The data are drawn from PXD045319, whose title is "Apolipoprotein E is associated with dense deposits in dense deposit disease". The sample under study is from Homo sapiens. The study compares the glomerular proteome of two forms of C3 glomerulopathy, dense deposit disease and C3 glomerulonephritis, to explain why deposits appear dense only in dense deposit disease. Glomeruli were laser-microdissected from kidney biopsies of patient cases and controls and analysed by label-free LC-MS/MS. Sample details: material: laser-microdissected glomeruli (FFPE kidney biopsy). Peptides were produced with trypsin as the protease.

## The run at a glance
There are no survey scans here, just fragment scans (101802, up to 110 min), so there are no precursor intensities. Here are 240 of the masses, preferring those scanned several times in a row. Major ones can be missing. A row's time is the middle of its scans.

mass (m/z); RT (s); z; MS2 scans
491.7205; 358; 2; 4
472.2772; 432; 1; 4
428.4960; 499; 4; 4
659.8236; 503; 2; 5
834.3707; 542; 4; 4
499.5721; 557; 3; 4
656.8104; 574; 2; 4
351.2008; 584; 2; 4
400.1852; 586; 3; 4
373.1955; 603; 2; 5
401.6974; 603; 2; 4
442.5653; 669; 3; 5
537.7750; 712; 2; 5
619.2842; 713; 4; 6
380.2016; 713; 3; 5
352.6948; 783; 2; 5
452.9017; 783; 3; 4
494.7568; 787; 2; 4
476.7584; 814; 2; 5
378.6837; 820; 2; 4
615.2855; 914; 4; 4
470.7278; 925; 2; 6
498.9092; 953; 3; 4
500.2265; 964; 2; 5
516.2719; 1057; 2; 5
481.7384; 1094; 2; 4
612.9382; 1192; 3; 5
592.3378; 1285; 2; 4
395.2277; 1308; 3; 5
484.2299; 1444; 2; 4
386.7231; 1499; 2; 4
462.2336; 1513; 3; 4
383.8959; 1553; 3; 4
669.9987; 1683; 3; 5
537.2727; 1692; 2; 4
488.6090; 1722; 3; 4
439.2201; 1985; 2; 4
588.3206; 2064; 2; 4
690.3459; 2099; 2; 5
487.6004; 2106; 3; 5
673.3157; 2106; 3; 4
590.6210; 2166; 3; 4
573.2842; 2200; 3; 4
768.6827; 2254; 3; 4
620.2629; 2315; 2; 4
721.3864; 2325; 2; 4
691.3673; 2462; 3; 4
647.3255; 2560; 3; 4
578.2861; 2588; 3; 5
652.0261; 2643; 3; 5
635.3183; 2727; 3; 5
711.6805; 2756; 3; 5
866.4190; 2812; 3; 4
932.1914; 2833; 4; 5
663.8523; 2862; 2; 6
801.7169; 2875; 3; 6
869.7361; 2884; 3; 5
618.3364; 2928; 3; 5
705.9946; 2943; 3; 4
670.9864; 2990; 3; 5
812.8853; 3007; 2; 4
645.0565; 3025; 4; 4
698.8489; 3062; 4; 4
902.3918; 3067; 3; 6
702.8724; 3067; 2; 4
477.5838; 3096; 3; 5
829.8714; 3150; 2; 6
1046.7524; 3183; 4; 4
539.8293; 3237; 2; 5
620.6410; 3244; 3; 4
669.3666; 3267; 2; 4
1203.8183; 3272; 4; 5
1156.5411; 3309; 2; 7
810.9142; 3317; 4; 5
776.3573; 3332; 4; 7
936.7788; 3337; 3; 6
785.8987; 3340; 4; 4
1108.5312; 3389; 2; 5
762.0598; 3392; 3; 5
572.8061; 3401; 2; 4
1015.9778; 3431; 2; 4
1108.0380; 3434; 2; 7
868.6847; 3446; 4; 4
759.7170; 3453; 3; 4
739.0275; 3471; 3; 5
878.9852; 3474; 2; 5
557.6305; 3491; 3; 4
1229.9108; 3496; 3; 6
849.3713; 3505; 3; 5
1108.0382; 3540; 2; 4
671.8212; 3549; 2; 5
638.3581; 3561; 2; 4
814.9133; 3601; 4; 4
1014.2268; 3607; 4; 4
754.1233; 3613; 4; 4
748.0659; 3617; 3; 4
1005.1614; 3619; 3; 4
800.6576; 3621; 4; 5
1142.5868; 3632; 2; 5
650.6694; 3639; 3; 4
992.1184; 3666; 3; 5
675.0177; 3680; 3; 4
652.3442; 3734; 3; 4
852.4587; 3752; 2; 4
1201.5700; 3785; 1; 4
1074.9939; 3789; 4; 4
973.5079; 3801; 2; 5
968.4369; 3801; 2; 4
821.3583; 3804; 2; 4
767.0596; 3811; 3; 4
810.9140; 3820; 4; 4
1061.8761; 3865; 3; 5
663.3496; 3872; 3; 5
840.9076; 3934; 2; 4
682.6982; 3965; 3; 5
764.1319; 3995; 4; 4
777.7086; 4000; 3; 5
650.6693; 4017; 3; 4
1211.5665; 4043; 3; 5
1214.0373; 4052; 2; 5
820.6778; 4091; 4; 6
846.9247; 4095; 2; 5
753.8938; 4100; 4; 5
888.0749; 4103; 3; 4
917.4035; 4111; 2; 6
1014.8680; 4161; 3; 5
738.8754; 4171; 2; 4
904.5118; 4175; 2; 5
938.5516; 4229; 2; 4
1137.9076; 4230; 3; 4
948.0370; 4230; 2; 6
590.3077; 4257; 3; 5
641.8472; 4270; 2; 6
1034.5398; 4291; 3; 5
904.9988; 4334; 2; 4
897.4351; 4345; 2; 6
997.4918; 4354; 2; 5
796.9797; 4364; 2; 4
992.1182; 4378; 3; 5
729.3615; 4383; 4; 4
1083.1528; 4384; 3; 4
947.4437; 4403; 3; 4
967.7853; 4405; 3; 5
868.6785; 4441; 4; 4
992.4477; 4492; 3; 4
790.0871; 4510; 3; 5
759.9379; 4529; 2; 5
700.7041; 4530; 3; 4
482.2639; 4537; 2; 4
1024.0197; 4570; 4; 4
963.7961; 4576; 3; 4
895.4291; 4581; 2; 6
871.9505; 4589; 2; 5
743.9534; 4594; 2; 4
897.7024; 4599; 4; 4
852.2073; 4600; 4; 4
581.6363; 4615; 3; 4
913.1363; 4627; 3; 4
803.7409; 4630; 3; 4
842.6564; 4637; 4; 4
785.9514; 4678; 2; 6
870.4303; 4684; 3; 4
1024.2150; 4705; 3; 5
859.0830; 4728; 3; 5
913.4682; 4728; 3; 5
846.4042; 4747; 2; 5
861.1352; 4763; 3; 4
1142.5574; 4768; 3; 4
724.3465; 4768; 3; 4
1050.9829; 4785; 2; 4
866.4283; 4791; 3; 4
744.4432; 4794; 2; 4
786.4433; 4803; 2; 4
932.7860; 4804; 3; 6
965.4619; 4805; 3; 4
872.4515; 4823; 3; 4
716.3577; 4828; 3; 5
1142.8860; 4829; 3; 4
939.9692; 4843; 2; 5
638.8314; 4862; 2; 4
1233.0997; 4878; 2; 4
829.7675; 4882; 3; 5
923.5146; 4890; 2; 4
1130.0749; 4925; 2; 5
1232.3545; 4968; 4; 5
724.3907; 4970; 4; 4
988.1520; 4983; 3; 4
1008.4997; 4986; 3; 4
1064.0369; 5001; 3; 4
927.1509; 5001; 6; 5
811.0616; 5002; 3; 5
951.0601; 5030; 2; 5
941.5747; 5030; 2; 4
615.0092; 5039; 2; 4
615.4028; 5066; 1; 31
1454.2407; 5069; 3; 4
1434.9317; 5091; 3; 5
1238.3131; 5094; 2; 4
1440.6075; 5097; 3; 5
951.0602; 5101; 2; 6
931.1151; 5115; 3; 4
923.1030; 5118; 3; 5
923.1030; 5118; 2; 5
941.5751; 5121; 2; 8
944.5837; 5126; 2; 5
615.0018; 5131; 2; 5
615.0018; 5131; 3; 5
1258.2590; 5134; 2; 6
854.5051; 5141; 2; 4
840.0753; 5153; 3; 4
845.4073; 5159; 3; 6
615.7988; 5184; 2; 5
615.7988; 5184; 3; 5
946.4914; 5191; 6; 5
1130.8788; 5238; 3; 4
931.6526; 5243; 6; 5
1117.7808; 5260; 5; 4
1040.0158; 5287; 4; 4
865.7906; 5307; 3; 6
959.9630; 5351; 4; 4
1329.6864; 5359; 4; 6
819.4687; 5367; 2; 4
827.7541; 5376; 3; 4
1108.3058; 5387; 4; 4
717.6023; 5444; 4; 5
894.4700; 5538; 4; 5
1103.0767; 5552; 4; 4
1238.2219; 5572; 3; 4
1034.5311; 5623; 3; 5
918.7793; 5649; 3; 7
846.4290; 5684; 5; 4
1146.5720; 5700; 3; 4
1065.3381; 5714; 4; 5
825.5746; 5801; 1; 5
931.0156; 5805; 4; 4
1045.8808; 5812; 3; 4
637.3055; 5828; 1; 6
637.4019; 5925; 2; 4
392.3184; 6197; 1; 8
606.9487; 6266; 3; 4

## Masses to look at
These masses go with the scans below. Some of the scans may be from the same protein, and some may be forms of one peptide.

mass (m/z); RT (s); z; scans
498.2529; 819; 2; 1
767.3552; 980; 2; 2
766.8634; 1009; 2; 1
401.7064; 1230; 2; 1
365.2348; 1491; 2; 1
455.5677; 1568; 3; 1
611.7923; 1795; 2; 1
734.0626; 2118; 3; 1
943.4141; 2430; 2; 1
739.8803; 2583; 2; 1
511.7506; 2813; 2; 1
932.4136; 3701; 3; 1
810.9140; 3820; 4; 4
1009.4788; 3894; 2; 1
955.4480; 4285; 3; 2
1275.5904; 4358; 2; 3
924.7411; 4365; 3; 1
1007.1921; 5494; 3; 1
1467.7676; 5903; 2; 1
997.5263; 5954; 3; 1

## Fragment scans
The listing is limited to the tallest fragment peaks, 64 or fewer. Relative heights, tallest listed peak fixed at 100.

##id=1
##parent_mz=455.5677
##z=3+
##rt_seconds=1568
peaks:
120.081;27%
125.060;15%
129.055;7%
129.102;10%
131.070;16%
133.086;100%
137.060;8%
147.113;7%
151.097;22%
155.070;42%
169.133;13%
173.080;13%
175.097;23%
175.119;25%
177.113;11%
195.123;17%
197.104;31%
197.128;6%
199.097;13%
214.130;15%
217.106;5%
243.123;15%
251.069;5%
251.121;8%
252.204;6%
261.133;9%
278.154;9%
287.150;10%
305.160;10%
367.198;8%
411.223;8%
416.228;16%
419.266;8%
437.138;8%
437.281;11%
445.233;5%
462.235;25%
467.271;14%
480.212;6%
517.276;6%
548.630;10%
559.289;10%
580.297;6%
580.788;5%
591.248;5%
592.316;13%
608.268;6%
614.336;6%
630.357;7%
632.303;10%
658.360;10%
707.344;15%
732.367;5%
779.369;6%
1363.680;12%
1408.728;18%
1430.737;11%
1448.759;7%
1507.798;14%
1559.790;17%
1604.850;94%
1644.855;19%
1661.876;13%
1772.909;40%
Fragment assignments: none made
Hits: no confident match

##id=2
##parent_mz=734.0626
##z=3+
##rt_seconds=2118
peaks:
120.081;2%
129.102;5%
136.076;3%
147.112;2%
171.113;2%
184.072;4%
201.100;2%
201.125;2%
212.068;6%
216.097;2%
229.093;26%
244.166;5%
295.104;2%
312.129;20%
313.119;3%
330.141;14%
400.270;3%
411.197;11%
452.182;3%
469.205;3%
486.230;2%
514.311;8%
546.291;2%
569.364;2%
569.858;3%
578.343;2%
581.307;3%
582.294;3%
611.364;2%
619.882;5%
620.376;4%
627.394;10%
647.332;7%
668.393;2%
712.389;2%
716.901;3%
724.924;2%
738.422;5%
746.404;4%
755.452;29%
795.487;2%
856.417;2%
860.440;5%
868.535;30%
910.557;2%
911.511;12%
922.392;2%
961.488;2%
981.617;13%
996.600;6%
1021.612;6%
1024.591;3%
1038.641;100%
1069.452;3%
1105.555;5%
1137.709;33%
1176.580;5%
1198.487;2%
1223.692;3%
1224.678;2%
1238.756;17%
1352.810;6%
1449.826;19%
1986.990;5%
Fragment assignments:
147.112  y1 +K
546.291  y5
647.332  y6 +T
746.404  y7 +V
860.440  y8 +N
961.488  y9 +T
1105.555  y11 +GS
1176.580  y12 +A
578.343  b6
911.511  b9 +LYG
1024.591  b10 +I
129.102  y1-H2O
996.600  a10
136.076  immonium Y
Hits:
1) KAGIAHLYGIAGSTNVTGDQVK (confidence 90%)
Apparently also in the isolation window: NNTVGLIQLNRPK, 2+, precursor 733.93. Ions: b2 229.093, y2 244.166, b3 330.141, b5 486.230, y4 514.311, y5 627.394, y6 755.452, y7 868.535, y8 981.617, y9 1038.641, y10 1137.709, y11 1238.756

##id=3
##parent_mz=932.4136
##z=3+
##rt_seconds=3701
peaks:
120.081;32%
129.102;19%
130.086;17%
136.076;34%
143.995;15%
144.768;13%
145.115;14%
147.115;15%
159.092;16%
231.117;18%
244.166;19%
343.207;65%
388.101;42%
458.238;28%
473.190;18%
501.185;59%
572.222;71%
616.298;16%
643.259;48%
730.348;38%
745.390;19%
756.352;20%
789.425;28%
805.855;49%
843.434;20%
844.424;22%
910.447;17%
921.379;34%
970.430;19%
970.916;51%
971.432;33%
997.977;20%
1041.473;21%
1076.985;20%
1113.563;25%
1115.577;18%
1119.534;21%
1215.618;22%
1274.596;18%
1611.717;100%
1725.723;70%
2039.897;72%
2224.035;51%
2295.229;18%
Fragment assignments:
343.207  y3 +APR
458.238  y4 +D
921.379  y18++
970.916  y19++ +V
2039.897  y20 +V
1076.985  y21++ +L
2224.035  y22 +A
388.101  b3 +(+42.01)-DDD
501.185  b4 +I
572.222  b5 +A
643.259  b6 +A
756.352  b7 +L
473.190  a4
120.081  immonium F
Hits:
1) (+42.01)-DDDIAALVVDNGSGM(+15.99)C(+57.02)KAGFAGDDAPR (confidence 90%)

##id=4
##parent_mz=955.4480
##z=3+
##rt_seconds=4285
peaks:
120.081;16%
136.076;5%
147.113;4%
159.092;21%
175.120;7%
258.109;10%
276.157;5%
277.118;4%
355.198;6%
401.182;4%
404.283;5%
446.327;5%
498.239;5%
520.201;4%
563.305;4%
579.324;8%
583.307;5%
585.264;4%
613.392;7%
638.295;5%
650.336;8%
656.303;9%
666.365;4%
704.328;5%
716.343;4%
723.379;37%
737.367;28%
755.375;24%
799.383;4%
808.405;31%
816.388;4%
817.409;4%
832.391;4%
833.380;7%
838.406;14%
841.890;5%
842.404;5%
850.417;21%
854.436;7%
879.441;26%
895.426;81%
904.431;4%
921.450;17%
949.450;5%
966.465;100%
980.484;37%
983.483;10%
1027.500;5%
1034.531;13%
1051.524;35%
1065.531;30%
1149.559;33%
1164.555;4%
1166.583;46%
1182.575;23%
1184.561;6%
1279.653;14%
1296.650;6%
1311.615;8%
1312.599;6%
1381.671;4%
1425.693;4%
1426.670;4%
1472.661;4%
Fragment assignments:
147.113  y1 +K
276.157  y2 +E
563.305  y5 +SSL
650.336  y6 +S
737.367  y7 +S
808.405  y8 +A
879.441  y9 +A
980.484  y10 +T
1051.524  y11 +A
1182.575  y12 +M
1311.615  y13 +E
656.303  y13++
850.417  b6
921.450  b7 +A
1034.531  b8 +L
1149.559  b9 +D
1296.650  b10 +F
1425.693  b11 +E
841.890  b13++ +QE
1164.555  y12-H2O
832.391  b6-H2O
833.380  b6-NH3
904.431  b7-NH3
704.328  b11-H2O++
949.450  precursor-H2O+++
258.109  internal EQ
277.118  internal FE
520.201  internal DFEQ
120.081  immonium F
136.076  immonium Y
Hits:
1) (+57.02)-EKLC(+57.02)YVALDFEQEMATAASSSSLEK (confidence 30%)
2) EK(+57.02)LC(+57.02)YVALDFEQEMATAASSSSLEK (confidence 25%)
3) E(+57.02)KLC(+57.02)YVALDFEQEMATAASSSSLEK (confidence 5%)
Localization is not certain.

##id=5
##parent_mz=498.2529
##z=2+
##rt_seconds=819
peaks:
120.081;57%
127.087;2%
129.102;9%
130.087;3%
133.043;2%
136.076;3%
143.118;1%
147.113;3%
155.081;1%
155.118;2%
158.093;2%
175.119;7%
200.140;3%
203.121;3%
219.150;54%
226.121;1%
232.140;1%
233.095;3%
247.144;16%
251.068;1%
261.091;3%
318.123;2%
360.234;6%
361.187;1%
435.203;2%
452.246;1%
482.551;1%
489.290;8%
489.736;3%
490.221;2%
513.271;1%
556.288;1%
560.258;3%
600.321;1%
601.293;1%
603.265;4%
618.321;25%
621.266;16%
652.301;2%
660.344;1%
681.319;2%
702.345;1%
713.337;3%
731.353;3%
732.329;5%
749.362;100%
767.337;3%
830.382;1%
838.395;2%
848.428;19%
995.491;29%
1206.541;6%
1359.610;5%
Fragment assignments:
147.113  y1 +K
360.234  y3 +GR
618.321  y5 +EE
749.362  y6 +M
848.428  y7 +V
247.144  b2 +FV
129.102  y1-H2O
130.087  y1-NH3
601.293  y5-NH3
731.353  y6-H2O
732.329  y6-NH3
219.150  a2
489.736  precursor-NH3++
995.491  precursor
233.095  internal ME-CO
261.091  internal ME
120.081  immonium F
Hits:
1) FVMEEGRK (confidence 99%)

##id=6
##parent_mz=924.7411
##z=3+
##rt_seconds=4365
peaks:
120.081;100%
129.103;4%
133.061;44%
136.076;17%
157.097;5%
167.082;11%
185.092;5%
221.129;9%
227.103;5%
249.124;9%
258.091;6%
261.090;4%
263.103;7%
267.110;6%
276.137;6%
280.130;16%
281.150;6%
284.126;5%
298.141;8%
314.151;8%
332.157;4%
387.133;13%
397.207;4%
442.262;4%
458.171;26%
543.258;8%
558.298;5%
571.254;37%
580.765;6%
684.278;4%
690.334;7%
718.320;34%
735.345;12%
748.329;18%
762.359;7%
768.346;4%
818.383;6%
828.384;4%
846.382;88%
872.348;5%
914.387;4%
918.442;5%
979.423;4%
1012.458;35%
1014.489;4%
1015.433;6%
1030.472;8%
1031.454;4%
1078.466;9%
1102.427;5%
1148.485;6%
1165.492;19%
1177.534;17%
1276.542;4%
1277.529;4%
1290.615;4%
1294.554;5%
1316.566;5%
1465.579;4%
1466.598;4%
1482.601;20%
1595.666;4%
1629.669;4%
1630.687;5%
Fragment assignments:
133.061  y1 +N
280.130  y2 +F
748.329  y6
918.442  y8 +GI
1078.466  y9 +C(+57.02)
1165.492  y10 +S
1294.554  y11 +E
1482.601  y13 +GM
1595.666  y14 +L
258.091  b2 +C(+57.02)P
387.133  b3 +E
458.171  b4 +A
571.254  b5 +L
718.320  b6 +F
846.382  b7 +Q
1030.472  b9 +PS
1177.534  b10 +F
1290.615  b11 +L
263.103  y2-NH3
1148.485  y10-NH3
1276.542  y11-H2O
1277.529  y11-NH3
1465.579  y13-NH3
828.384  b7-H2O
1012.458  b9-H2O
543.258  a5
818.383  a7
157.097  internal PS-CO
167.082  internal PS-H2O
185.092  internal PS
221.129  internal TF-CO
227.103  internal PE
249.124  internal TF
261.090  internal ME
267.110  internal HE
276.137  internal FQ
298.141  internal PEA
120.081  immonium F
Hits:
1) C(+57.02)PEALFQPSFLGMESC(+57.02)GIHETTFN (confidence 99%)

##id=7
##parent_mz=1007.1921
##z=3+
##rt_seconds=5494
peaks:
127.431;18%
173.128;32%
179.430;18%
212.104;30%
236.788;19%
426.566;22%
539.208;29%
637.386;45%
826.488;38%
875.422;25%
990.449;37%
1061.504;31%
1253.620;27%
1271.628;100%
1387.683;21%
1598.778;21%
Fragment assignments:
875.422  y7
990.449  y8 +N(+0.98)
1061.504  y9 +A
1271.628  y11 +PL
1253.620  y23++
826.488  b8
173.128  a2
212.104  internal PN
539.208  internal PNPDD
Hits:
1) TVLLSIQALLSAPNPDDPLAN(+0.98)DVAEQWK (confidence 60%)

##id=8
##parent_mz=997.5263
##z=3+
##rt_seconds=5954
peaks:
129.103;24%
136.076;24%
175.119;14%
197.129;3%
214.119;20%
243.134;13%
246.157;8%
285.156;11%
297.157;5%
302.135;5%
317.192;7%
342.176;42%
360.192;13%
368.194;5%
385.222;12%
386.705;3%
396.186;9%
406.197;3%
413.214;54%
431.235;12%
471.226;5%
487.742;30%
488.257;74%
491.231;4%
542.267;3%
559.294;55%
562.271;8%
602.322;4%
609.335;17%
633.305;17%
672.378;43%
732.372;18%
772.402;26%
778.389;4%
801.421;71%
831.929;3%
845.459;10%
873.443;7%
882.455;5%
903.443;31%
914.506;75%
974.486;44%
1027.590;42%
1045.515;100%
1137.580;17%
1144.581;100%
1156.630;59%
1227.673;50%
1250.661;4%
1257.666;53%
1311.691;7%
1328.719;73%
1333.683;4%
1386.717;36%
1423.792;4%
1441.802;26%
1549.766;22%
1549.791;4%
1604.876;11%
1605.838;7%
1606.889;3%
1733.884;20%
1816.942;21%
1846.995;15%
Fragment assignments:
175.119  y1 +R
246.157  y2 +A
317.192  y3 +A
431.235  y4 +N
488.257  y5 +G
559.294  y6 +A
672.378  y7 +L
801.421  y8 +E
914.506  y9 +L
1027.590  y10 +I
1156.630  y11 +E
1227.673  y12 +A
1328.719  y13 +T
1441.802  y14 +L
1604.876  y15 +Y
1846.995  y17 +LE
214.119  b2 +(+57.02)-VG
285.156  b3 +A
342.176  b4 +G
413.214  b5 +A
609.335  b7 +PV
772.402  b8 +Y
903.443  b9 +M
974.486  b10 +A
1045.515  b11 +A
1144.581  b12 +V
1257.666  b13 +L
1386.717  b14 +E
1549.766  b15 +Y
471.226  y5-NH3
542.267  y6-NH3
1311.691  y13-NH3
1423.792  y14-H2O
1816.942  b18-H2O
129.103  a1
385.222  a5
197.129  internal PV
243.134  internal LE
297.157  internal AGAP
302.135  internal TAE
360.192  internal PVY
406.197  internal LEY
491.231  internal PVYM
562.271  internal PVYMA
633.305  internal PVYMAA
136.076  immonium Y
Hits:
1) (+57.02)-VGAGAPVYMAAVLEYLTAEILELAGNAAR (confidence 70%)

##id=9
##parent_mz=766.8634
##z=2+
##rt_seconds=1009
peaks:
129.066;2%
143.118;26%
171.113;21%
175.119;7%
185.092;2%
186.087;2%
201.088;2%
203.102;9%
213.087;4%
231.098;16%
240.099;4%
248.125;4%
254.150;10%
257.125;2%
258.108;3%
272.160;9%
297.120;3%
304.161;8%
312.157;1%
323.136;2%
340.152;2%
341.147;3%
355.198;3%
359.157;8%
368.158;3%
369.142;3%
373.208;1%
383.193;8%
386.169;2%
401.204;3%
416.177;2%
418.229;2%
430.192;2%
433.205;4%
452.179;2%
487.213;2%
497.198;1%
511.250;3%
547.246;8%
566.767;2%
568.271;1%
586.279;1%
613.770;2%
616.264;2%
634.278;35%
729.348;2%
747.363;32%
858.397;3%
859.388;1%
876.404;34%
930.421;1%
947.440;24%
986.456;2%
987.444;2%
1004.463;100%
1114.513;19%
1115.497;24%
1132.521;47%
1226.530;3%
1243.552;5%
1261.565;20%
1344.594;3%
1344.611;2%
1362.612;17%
Fragment assignments:
175.119  y1 +R
304.161  y2 +E
433.205  y3 +E
547.246  y4 +N
634.278  y5 +S
747.363  y6 +L
876.404  y7 +E
947.440  y8 +A
1004.463  y9 +G
1132.521  y10 +Q
566.767  y10++
1261.565  y11 +E
1362.612  y12 +T
171.113  b2 +AV
272.160  b3 +T
401.204  b4 +E
586.279  b6 +QG
416.177  y3-NH3
616.264  y5-H2O
729.348  y6-H2O
858.397  y7-H2O
430.192  y7-NH3++
930.421  y8-NH3
986.456  y9-H2O
987.444  y9-NH3
1114.513  y10-H2O
1115.497  y10-NH3
1243.552  y11-H2O
1344.611  y12-H2O
254.150  b3-H2O
383.193  b4-H2O
511.250  b5-H2O
568.271  b6-H2O
143.118  a2
373.208  a4
129.066  internal GA
186.087  internal QG
201.088  internal AE
203.102  internal TE-CO
213.087  internal TE-H2O
231.098  internal TE
240.099  internal EQ-H2O
257.125  internal QGA
258.108  internal EQ
341.147  internal TEQ-H2O
359.157  internal TEQ
386.169  internal EQGA
Hits:
1) AVTEQGAELSNEER (confidence 99%)

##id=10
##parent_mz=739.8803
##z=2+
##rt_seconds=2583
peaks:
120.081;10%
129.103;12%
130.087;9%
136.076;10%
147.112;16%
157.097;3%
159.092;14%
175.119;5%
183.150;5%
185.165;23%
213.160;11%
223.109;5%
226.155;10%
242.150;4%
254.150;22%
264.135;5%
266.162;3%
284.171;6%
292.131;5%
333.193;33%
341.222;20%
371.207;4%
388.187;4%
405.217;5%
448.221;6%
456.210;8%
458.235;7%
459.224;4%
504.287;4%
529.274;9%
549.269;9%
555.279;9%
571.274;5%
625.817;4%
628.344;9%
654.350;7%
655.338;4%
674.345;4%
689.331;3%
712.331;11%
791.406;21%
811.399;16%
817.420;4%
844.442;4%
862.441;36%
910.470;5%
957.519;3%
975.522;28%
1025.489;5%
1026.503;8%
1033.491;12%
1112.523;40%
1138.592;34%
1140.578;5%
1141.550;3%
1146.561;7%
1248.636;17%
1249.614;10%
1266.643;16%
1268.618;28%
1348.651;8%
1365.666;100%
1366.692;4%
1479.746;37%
Fragment assignments:
147.112  y1 +K
333.193  y2 +W
448.221  y3 +D
549.269  y4 +T
712.331  y5 +Y
811.399  y6 +V
910.470  y7 +V
1025.489  y8 +D
1112.523  y9 +S
1268.618  y10 +K(+27.99)
1365.666  y11 +P
1146.561  b10
129.103  y1-H2O
130.087  y1-NH3
625.817  y10-H2O++
1348.651  y11-NH3
674.345  y11-H2O++
183.150  a2
226.155  internal PK(+27.99)-CO
254.150  internal PK(+27.99)
456.210  internal PK(+27.99)SD
555.279  internal PK(+27.99)SDV
654.350  internal PK(+27.99)SDVV
136.076  immonium Y
159.092  immonium W
Hits:
1) IPK(+27.99)SDVVYTDWK (confidence 90%)

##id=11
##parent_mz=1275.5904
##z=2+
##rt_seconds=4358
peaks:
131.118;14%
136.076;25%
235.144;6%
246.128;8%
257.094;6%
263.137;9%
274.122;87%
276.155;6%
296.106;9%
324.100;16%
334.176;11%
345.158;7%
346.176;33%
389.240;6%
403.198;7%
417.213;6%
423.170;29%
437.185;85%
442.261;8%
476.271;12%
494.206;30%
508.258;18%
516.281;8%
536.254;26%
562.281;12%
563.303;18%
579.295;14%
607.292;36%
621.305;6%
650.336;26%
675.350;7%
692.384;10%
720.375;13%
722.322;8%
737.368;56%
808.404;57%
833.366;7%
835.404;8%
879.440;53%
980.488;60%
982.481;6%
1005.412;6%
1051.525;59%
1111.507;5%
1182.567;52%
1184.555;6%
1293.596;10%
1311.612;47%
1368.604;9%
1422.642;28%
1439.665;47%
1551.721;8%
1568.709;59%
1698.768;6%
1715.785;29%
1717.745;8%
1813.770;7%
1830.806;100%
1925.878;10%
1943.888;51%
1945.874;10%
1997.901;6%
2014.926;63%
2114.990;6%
Fragment assignments:
276.155  y2 +EK
389.240  y3 +L
476.271  y4 +S
563.303  y5 +S
650.336  y6 +S
737.368  y7 +S
808.404  y8 +A
879.440  y9 +A
980.488  y10 +T
1051.525  y11 +A
1182.567  y12 +M
1311.612  y13 +E
1439.665  y14 +Q
1568.709  y15 +E
1715.785  y16 +F
1830.806  y17 +D
1943.888  y18 +L
2014.926  y19 +A
274.122  b2 +LC(+57.02)
437.185  b3 +Y
536.254  b4 +V
607.292  b5 +A
720.375  b6 +L
835.404  b7 +D
1111.507  b9 +FE
1368.604  b11 +QE
1293.596  y13-H2O
1422.642  y14-NH3
1813.770  y17-NH3
1925.878  y18-H2O
1997.901  y19-NH3
246.128  a2
508.258  a4
579.295  a5
692.384  a6
235.144  internal YV-CO
263.137  internal YV
296.106  internal C(+57.02)Y-CO
324.100  internal C(+57.02)Y
334.176  internal YVA
423.170  internal C(+57.02)YV
494.206  internal C(+57.02)YVA
136.076  immonium Y
Hits:
1) LC(+57.02)YVALDFEQEMATAASSSSLEK (confidence 99%)

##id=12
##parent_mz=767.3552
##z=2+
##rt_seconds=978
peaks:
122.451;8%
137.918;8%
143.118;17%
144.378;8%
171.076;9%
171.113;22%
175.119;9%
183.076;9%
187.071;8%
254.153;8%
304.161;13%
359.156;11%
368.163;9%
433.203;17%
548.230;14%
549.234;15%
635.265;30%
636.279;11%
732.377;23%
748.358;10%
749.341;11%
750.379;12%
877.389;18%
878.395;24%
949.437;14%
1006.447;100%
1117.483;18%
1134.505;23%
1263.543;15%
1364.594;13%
Compared with scan 9, this peptide measures about 0.98 Da heavier. Recurring here: that scan's b2, y1, y2 and y3. Shifted by that mass: scan 9's y4 to 548.230, y5 to 635.265, y6 to 748.358, y7 to 877.389.
Fragment assignments:
175.119  y1 +R
304.161  y2 +E
433.203  y3 +E
548.230  y4 +N(+0.98)
635.265  y5 +S
748.358  y6 +L
877.389  y7 +E
171.113  b2 +AV
254.153  b3-H2O
143.118  a2
359.156  internal TEQ
Hits:
1) AVTEQGAELSN(+0.98)EER (confidence 98%)

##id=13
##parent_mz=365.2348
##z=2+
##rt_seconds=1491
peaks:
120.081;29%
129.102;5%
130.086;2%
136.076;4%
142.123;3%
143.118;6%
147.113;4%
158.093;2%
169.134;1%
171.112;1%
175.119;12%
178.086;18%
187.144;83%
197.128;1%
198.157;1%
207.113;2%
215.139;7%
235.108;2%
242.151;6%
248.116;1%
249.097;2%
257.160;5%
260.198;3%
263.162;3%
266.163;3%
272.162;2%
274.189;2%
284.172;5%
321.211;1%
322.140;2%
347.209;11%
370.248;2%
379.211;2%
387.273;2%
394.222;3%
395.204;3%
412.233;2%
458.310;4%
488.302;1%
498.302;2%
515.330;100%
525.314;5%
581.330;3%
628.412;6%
Fragment assignments:
175.119  y1 +R
274.189  y2 +V
387.273  y3 +I
458.310  y4 +A
515.330  y5 +G
628.412  y6 +L
215.139  b2 +TL
272.162  b3 +G
158.093  y1-NH3
257.160  y2-NH3
370.248  y3-NH3
498.302  y5-NH3
197.128  b2-H2O
187.144  a2
143.118  internal LG-CO
171.112  internal LG
242.151  internal LGA
Hits:
1) TLGAIVR (confidence 99%)

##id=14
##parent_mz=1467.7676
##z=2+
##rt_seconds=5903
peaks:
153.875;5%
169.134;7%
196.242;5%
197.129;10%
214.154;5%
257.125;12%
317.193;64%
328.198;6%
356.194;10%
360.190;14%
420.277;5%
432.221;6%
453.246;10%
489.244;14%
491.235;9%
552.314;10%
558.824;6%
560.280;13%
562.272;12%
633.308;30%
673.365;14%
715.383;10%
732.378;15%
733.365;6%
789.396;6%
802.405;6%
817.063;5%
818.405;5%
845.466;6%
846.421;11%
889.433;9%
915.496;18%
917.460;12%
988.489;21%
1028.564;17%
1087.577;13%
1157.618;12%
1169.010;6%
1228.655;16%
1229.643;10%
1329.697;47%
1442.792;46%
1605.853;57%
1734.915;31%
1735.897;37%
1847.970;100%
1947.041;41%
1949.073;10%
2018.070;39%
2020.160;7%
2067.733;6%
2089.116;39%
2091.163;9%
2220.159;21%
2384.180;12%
Fragment assignments:
317.193  y3 +AAR
432.221  y4 +N(+0.98)
489.244  y5 +G
560.280  y6 +A
673.365  y7 +L
802.405  y8 +E
915.496  y9 +L
1028.564  y10 +I
1157.618  y11 +E
1228.655  y12 +A
1442.792  y14 +LT
1734.915  y16 +EY
1847.970  y17 +L
1947.041  y18 +V
2018.070  y19 +A
2089.116  y20 +A
2220.159  y21 +M
356.194  b5
453.246  b6 +P
552.314  b7 +V
715.383  b8 +Y
846.421  b9 +M
917.460  b10 +A
988.489  b11 +A
1087.577  b12 +V
1329.697  b14 +LE
1605.853  b16 +YL
328.198  a5
169.134  internal PV-CO
197.129  internal PV
257.125  internal GAGA
360.190  internal PVY
491.235  internal PVYM
562.272  internal PVYMA
633.308  internal PVYMAA
Hits:
1) VGAGAPVYMAAVLEYLTAEILELAGN(+0.98)AAR (confidence 99%)

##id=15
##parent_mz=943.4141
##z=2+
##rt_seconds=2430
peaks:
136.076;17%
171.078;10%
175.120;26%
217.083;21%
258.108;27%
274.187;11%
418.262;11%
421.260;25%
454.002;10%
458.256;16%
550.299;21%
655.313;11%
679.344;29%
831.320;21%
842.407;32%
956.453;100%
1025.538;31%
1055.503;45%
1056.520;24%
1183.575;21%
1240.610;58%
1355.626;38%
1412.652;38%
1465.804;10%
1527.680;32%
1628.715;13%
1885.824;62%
Fragment assignments:
175.120  y1 +R
274.187  y2 +V
421.260  y3 +F
550.299  y4 +E
679.344  y5 +E
842.407  y6 +Y
956.453  y7 +N
1055.503  y8 +V
1183.575  y9 +Q
1240.610  y10 +G
1355.626  y11 +D
1412.652  y12 +G
1527.680  y13 +D
1628.715  y14 +T
258.108  b3 +AAD
831.320  b9
1885.824  precursor
217.083  internal DT
136.076  immonium Y
Hits:
1) AADTDGDGQVNYEEFVR (confidence 99%)

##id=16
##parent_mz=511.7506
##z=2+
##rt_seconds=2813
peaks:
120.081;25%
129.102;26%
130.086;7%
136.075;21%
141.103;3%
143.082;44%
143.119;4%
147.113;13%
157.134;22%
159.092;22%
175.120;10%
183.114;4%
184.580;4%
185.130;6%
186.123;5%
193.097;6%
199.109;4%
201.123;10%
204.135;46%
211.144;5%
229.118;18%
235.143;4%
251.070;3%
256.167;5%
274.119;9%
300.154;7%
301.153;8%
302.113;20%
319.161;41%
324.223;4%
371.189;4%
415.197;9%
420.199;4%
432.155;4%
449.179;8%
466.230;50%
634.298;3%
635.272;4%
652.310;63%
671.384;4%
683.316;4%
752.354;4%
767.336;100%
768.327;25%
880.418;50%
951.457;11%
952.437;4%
Fragment assignments:
147.113  y1 +K
204.135  y2 +G
319.161  y3 +D
466.230  y4 +F
652.310  y5 +W
767.336  y6 +D
880.418  y7 +I
951.457  y8 +A
143.082  b2 +AA
256.167  b3 +I
371.189  b4 +D
129.102  y1-H2O
130.086  y1-NH3
186.123  y2-H2O
301.153  y3-H2O
634.298  y5-H2O
157.134  internal AI-CO
185.130  internal AI
201.123  internal ID-CO
229.118  internal ID
274.119  internal DW-CO
300.154  internal AID
302.113  internal DW
415.197  internal IDW
449.179  internal DWF
120.081  immonium F
159.092  immonium W
Hits:
1) AAIDWFDGK (confidence 99%)

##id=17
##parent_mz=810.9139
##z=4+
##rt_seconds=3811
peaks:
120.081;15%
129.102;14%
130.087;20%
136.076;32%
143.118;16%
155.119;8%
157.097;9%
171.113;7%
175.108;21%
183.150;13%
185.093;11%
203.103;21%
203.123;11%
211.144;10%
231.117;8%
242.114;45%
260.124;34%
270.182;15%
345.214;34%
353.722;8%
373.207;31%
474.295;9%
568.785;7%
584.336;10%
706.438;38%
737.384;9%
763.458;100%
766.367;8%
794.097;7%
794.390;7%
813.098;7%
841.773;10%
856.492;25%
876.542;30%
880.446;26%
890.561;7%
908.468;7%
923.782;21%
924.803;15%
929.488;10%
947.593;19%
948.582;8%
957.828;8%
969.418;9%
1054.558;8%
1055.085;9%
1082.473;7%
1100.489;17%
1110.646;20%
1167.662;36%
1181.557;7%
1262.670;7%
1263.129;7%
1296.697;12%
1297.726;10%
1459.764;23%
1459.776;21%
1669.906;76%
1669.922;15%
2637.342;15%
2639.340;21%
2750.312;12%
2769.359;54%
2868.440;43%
Fragment assignments:
763.458  y6
876.542  y7 +L
474.295  y8++ +A
1110.646  y9 +Y
1167.662  y10 +G
584.336  y10++
1296.697  y11 +E
1459.764  y12 +Y
1669.906  y14 +PI
1054.558  y18++
841.773  y23+++
2868.440  y26 +VMD
203.103  b2 +TT
260.124  b3 +G
373.207  b4 +I
923.782  b26+++
185.093  b2-H2O
242.114  b3-H2O
175.108  a2
345.214  a4
129.102  internal GV-CO
143.118  internal GI-CO
157.097  internal GV
171.113  internal GI
183.150  internal PI-CO
203.123  internal VM-CO
211.144  internal PI
231.117  internal VM
270.182  internal GIV
136.076  immonium Y
Hits:
1) TTGIVMDSGDGVTHTVPIYEGYALPH(+57.02)AILR (confidence 30%)

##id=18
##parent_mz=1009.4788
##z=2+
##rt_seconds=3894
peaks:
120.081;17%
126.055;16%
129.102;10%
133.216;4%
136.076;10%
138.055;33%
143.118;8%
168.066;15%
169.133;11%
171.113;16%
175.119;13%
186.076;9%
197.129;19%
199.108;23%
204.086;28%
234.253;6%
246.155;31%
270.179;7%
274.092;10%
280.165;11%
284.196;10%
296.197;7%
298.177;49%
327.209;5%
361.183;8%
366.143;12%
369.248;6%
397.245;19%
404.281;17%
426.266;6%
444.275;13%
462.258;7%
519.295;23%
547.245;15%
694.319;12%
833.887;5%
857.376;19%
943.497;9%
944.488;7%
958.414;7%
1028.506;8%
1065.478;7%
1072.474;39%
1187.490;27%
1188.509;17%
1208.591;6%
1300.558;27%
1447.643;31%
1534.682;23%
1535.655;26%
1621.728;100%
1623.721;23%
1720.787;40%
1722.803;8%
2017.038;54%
Fragment assignments:
175.119  y1 +R
246.155  y2 +A
361.183  y3 +D
547.245  y5 +GE
694.319  y6 +F
857.376  y7 +Y
958.414  y8 +T
1072.474  y9 +N
1187.490  y10 +D
1300.558  y11 +L
1447.643  y12 +F
1534.682  y13 +S
1621.728  y14 +S
1720.787  y15 +V
199.108  b2 +TP
298.177  b3 +V
397.245  b4 +V
280.165  b3-H2O
171.113  a2
270.179  a3
369.248  a4
169.133  internal PV-CO
197.129  internal PV
296.197  internal PVV
120.081  immonium F
136.076  immonium Y
Hits:
1) TPVVSSFLDNTYFGEDAR (confidence 99%)

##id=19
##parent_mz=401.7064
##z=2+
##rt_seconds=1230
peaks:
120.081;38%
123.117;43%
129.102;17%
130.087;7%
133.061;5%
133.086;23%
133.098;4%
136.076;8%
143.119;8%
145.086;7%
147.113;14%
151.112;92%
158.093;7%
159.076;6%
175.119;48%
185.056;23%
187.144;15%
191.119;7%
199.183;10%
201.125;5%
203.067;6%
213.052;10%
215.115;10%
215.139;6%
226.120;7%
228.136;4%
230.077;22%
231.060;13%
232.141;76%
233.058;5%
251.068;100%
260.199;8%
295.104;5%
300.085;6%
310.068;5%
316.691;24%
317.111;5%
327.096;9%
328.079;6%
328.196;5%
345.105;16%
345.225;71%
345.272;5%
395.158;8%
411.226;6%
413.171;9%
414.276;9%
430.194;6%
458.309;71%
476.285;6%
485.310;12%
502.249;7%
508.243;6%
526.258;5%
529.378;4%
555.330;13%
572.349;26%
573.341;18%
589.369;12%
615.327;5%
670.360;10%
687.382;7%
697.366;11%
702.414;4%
Fragment assignments:
175.119  y1 +R
232.141  y2 +G
345.225  y3 +L
458.309  y4 +L
573.341  y5 +N(+0.98)
687.382  y6 +N
230.077  b2 +DN
345.105  b3 +N(+0.98)
158.093  y1-NH3
215.115  y2-NH3
328.196  y3-NH3
213.052  b2-NH3
327.096  b3-H2O
328.079  b3-NH3
317.111  a3
Hits:
1) DNN(+0.98)LLGR (confidence 70%)
2) DN(+0.98)NLLGR (confidence 30%)
Localization is not certain.

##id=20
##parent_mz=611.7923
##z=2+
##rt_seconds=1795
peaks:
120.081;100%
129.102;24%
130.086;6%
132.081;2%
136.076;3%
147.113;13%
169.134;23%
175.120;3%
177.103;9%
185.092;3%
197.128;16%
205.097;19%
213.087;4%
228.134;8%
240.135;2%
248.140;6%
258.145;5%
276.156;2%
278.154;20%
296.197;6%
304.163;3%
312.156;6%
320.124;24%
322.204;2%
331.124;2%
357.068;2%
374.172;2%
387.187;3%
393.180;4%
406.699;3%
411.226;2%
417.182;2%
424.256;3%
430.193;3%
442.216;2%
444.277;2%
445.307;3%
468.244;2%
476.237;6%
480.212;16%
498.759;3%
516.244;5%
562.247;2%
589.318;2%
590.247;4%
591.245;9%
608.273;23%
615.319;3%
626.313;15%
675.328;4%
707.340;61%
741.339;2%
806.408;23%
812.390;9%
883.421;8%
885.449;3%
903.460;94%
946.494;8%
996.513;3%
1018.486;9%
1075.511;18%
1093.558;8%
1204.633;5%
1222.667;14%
Fragment assignments:
147.113  y1 +K
278.154  y2 +M
393.180  y3 +D
480.212  y4 +S
608.273  y5 +Q
707.340  y6 +V
806.408  y7 +V
903.460  y8 +P
1018.486  y9 +D
1075.511  y10 +G
205.097  b2 +FG
320.124  b3 +D
417.182  b4 +P
516.244  b5 +V
615.319  b6 +V
129.102  y1-H2O
130.086  y1-NH3
591.245  y5-NH3
885.449  y8-H2O
812.390  b8-H2O
177.103  a2
169.134  internal PV-CO
185.092  internal DP-CO
197.128  internal PV
213.087  internal DP
296.197  internal PVV
312.156  internal DPV
331.124  internal QSD
411.226  internal DPVV
424.256  internal PVVQ
430.193  internal VQSD
626.313  internal PVVQSD
120.081  immonium F
Hits:
1) FGDPVVQSDMK (confidence 99%)
Apparently also in the isolation window: AGVLAHLEEER, 2+, precursor 612.32. Ions: y1 175.120, b3 228.134, y2 304.163, y4 562.247, y5 675.328, y8 996.513

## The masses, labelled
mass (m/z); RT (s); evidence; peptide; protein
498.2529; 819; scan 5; FVMEEGRK; FBP1
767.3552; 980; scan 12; AVTEQGAELSN(+0.98)EER; YWHAQ
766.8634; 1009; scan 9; AVTEQGAELSNEER; YWHAQ
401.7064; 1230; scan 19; DNN(+0.98)LLGR (site uncertain); HSPA1A (or a close relative)
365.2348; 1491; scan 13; TLGAIVR; HSD17B4
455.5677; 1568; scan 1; unknown; -
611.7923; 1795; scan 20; FGDPVVQSDMK; HSPA1A
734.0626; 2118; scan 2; KAGIAHLYGIAGSTNVTGDQVK; FBP1
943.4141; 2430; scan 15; AADTDGDGQVNYEEFVR; CALML3
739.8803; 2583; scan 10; IPK(+27.99)SDVVYTDWK; ORM1
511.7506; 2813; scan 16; AAIDWFDGK; FUS (or a close relative)
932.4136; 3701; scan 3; (+42.01)-DDDIAALVVDNGSGM(+15.99)C(+57.02)KAGFAGDDAPR; ACTB
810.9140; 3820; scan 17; TTGIVMDSGDGVTHTVPIYEGYALPH(+57.02)AILR (only a guess); ACTB (or a close relative), if the peptide is right
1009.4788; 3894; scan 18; TPVVSSFLDNTYFGEDAR; PLA2R1
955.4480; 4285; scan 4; (+57.02)-EKLC(+57.02)YVALDFEQEMATAASSSSLEK (only a guess); ACTB (or a close relative), if the peptide is right
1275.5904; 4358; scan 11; LC(+57.02)YVALDFEQEMATAASSSSLEK; ACTB (or a close relative)
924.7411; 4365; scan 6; C(+57.02)PEALFQPSFLGMESC(+57.02)GIHETTFN; ACTB (or a close relative)
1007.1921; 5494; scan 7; TVLLSIQALLSAPNPDDPLAN(+0.98)DVAEQWK (uncertain); UBE2N, if the peptide is right
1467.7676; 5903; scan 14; VGAGAPVYMAAVLEYLTAEILELAGN(+0.98)AAR; H2AC18 (or a close relative)
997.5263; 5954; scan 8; (+57.02)-VGAGAPVYMAAVLEYLTAEILELAGNAAR (uncertain); H2AC18 (or a close relative), if the peptide is right

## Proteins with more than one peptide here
- Scans 2 and 5: 2 peptides of Fructose-1,6-bisphosphatase 1 (FBP1, P09467). These scans cover residues 17-24 and 51-72 of its 338 residues.
- Scans 3, 6 and 11: 3 peptides of Actin, cytoplasmic 1 (ACTB, P60709). These scans cover residues 2-28, 216-238 and 257-280 of its 375 residues. 2 of the peptides could also come from a close relative. Scans 4 and 17 may belong here too.
- Scans 19 and 20: 2 peptides of Heat shock 70 kDa protein 1A (HSPA1A, P0DMV8). These scans cover residues 78-88 and 452-458 of its 641 residues. 1 of the peptides could also come from a close relative.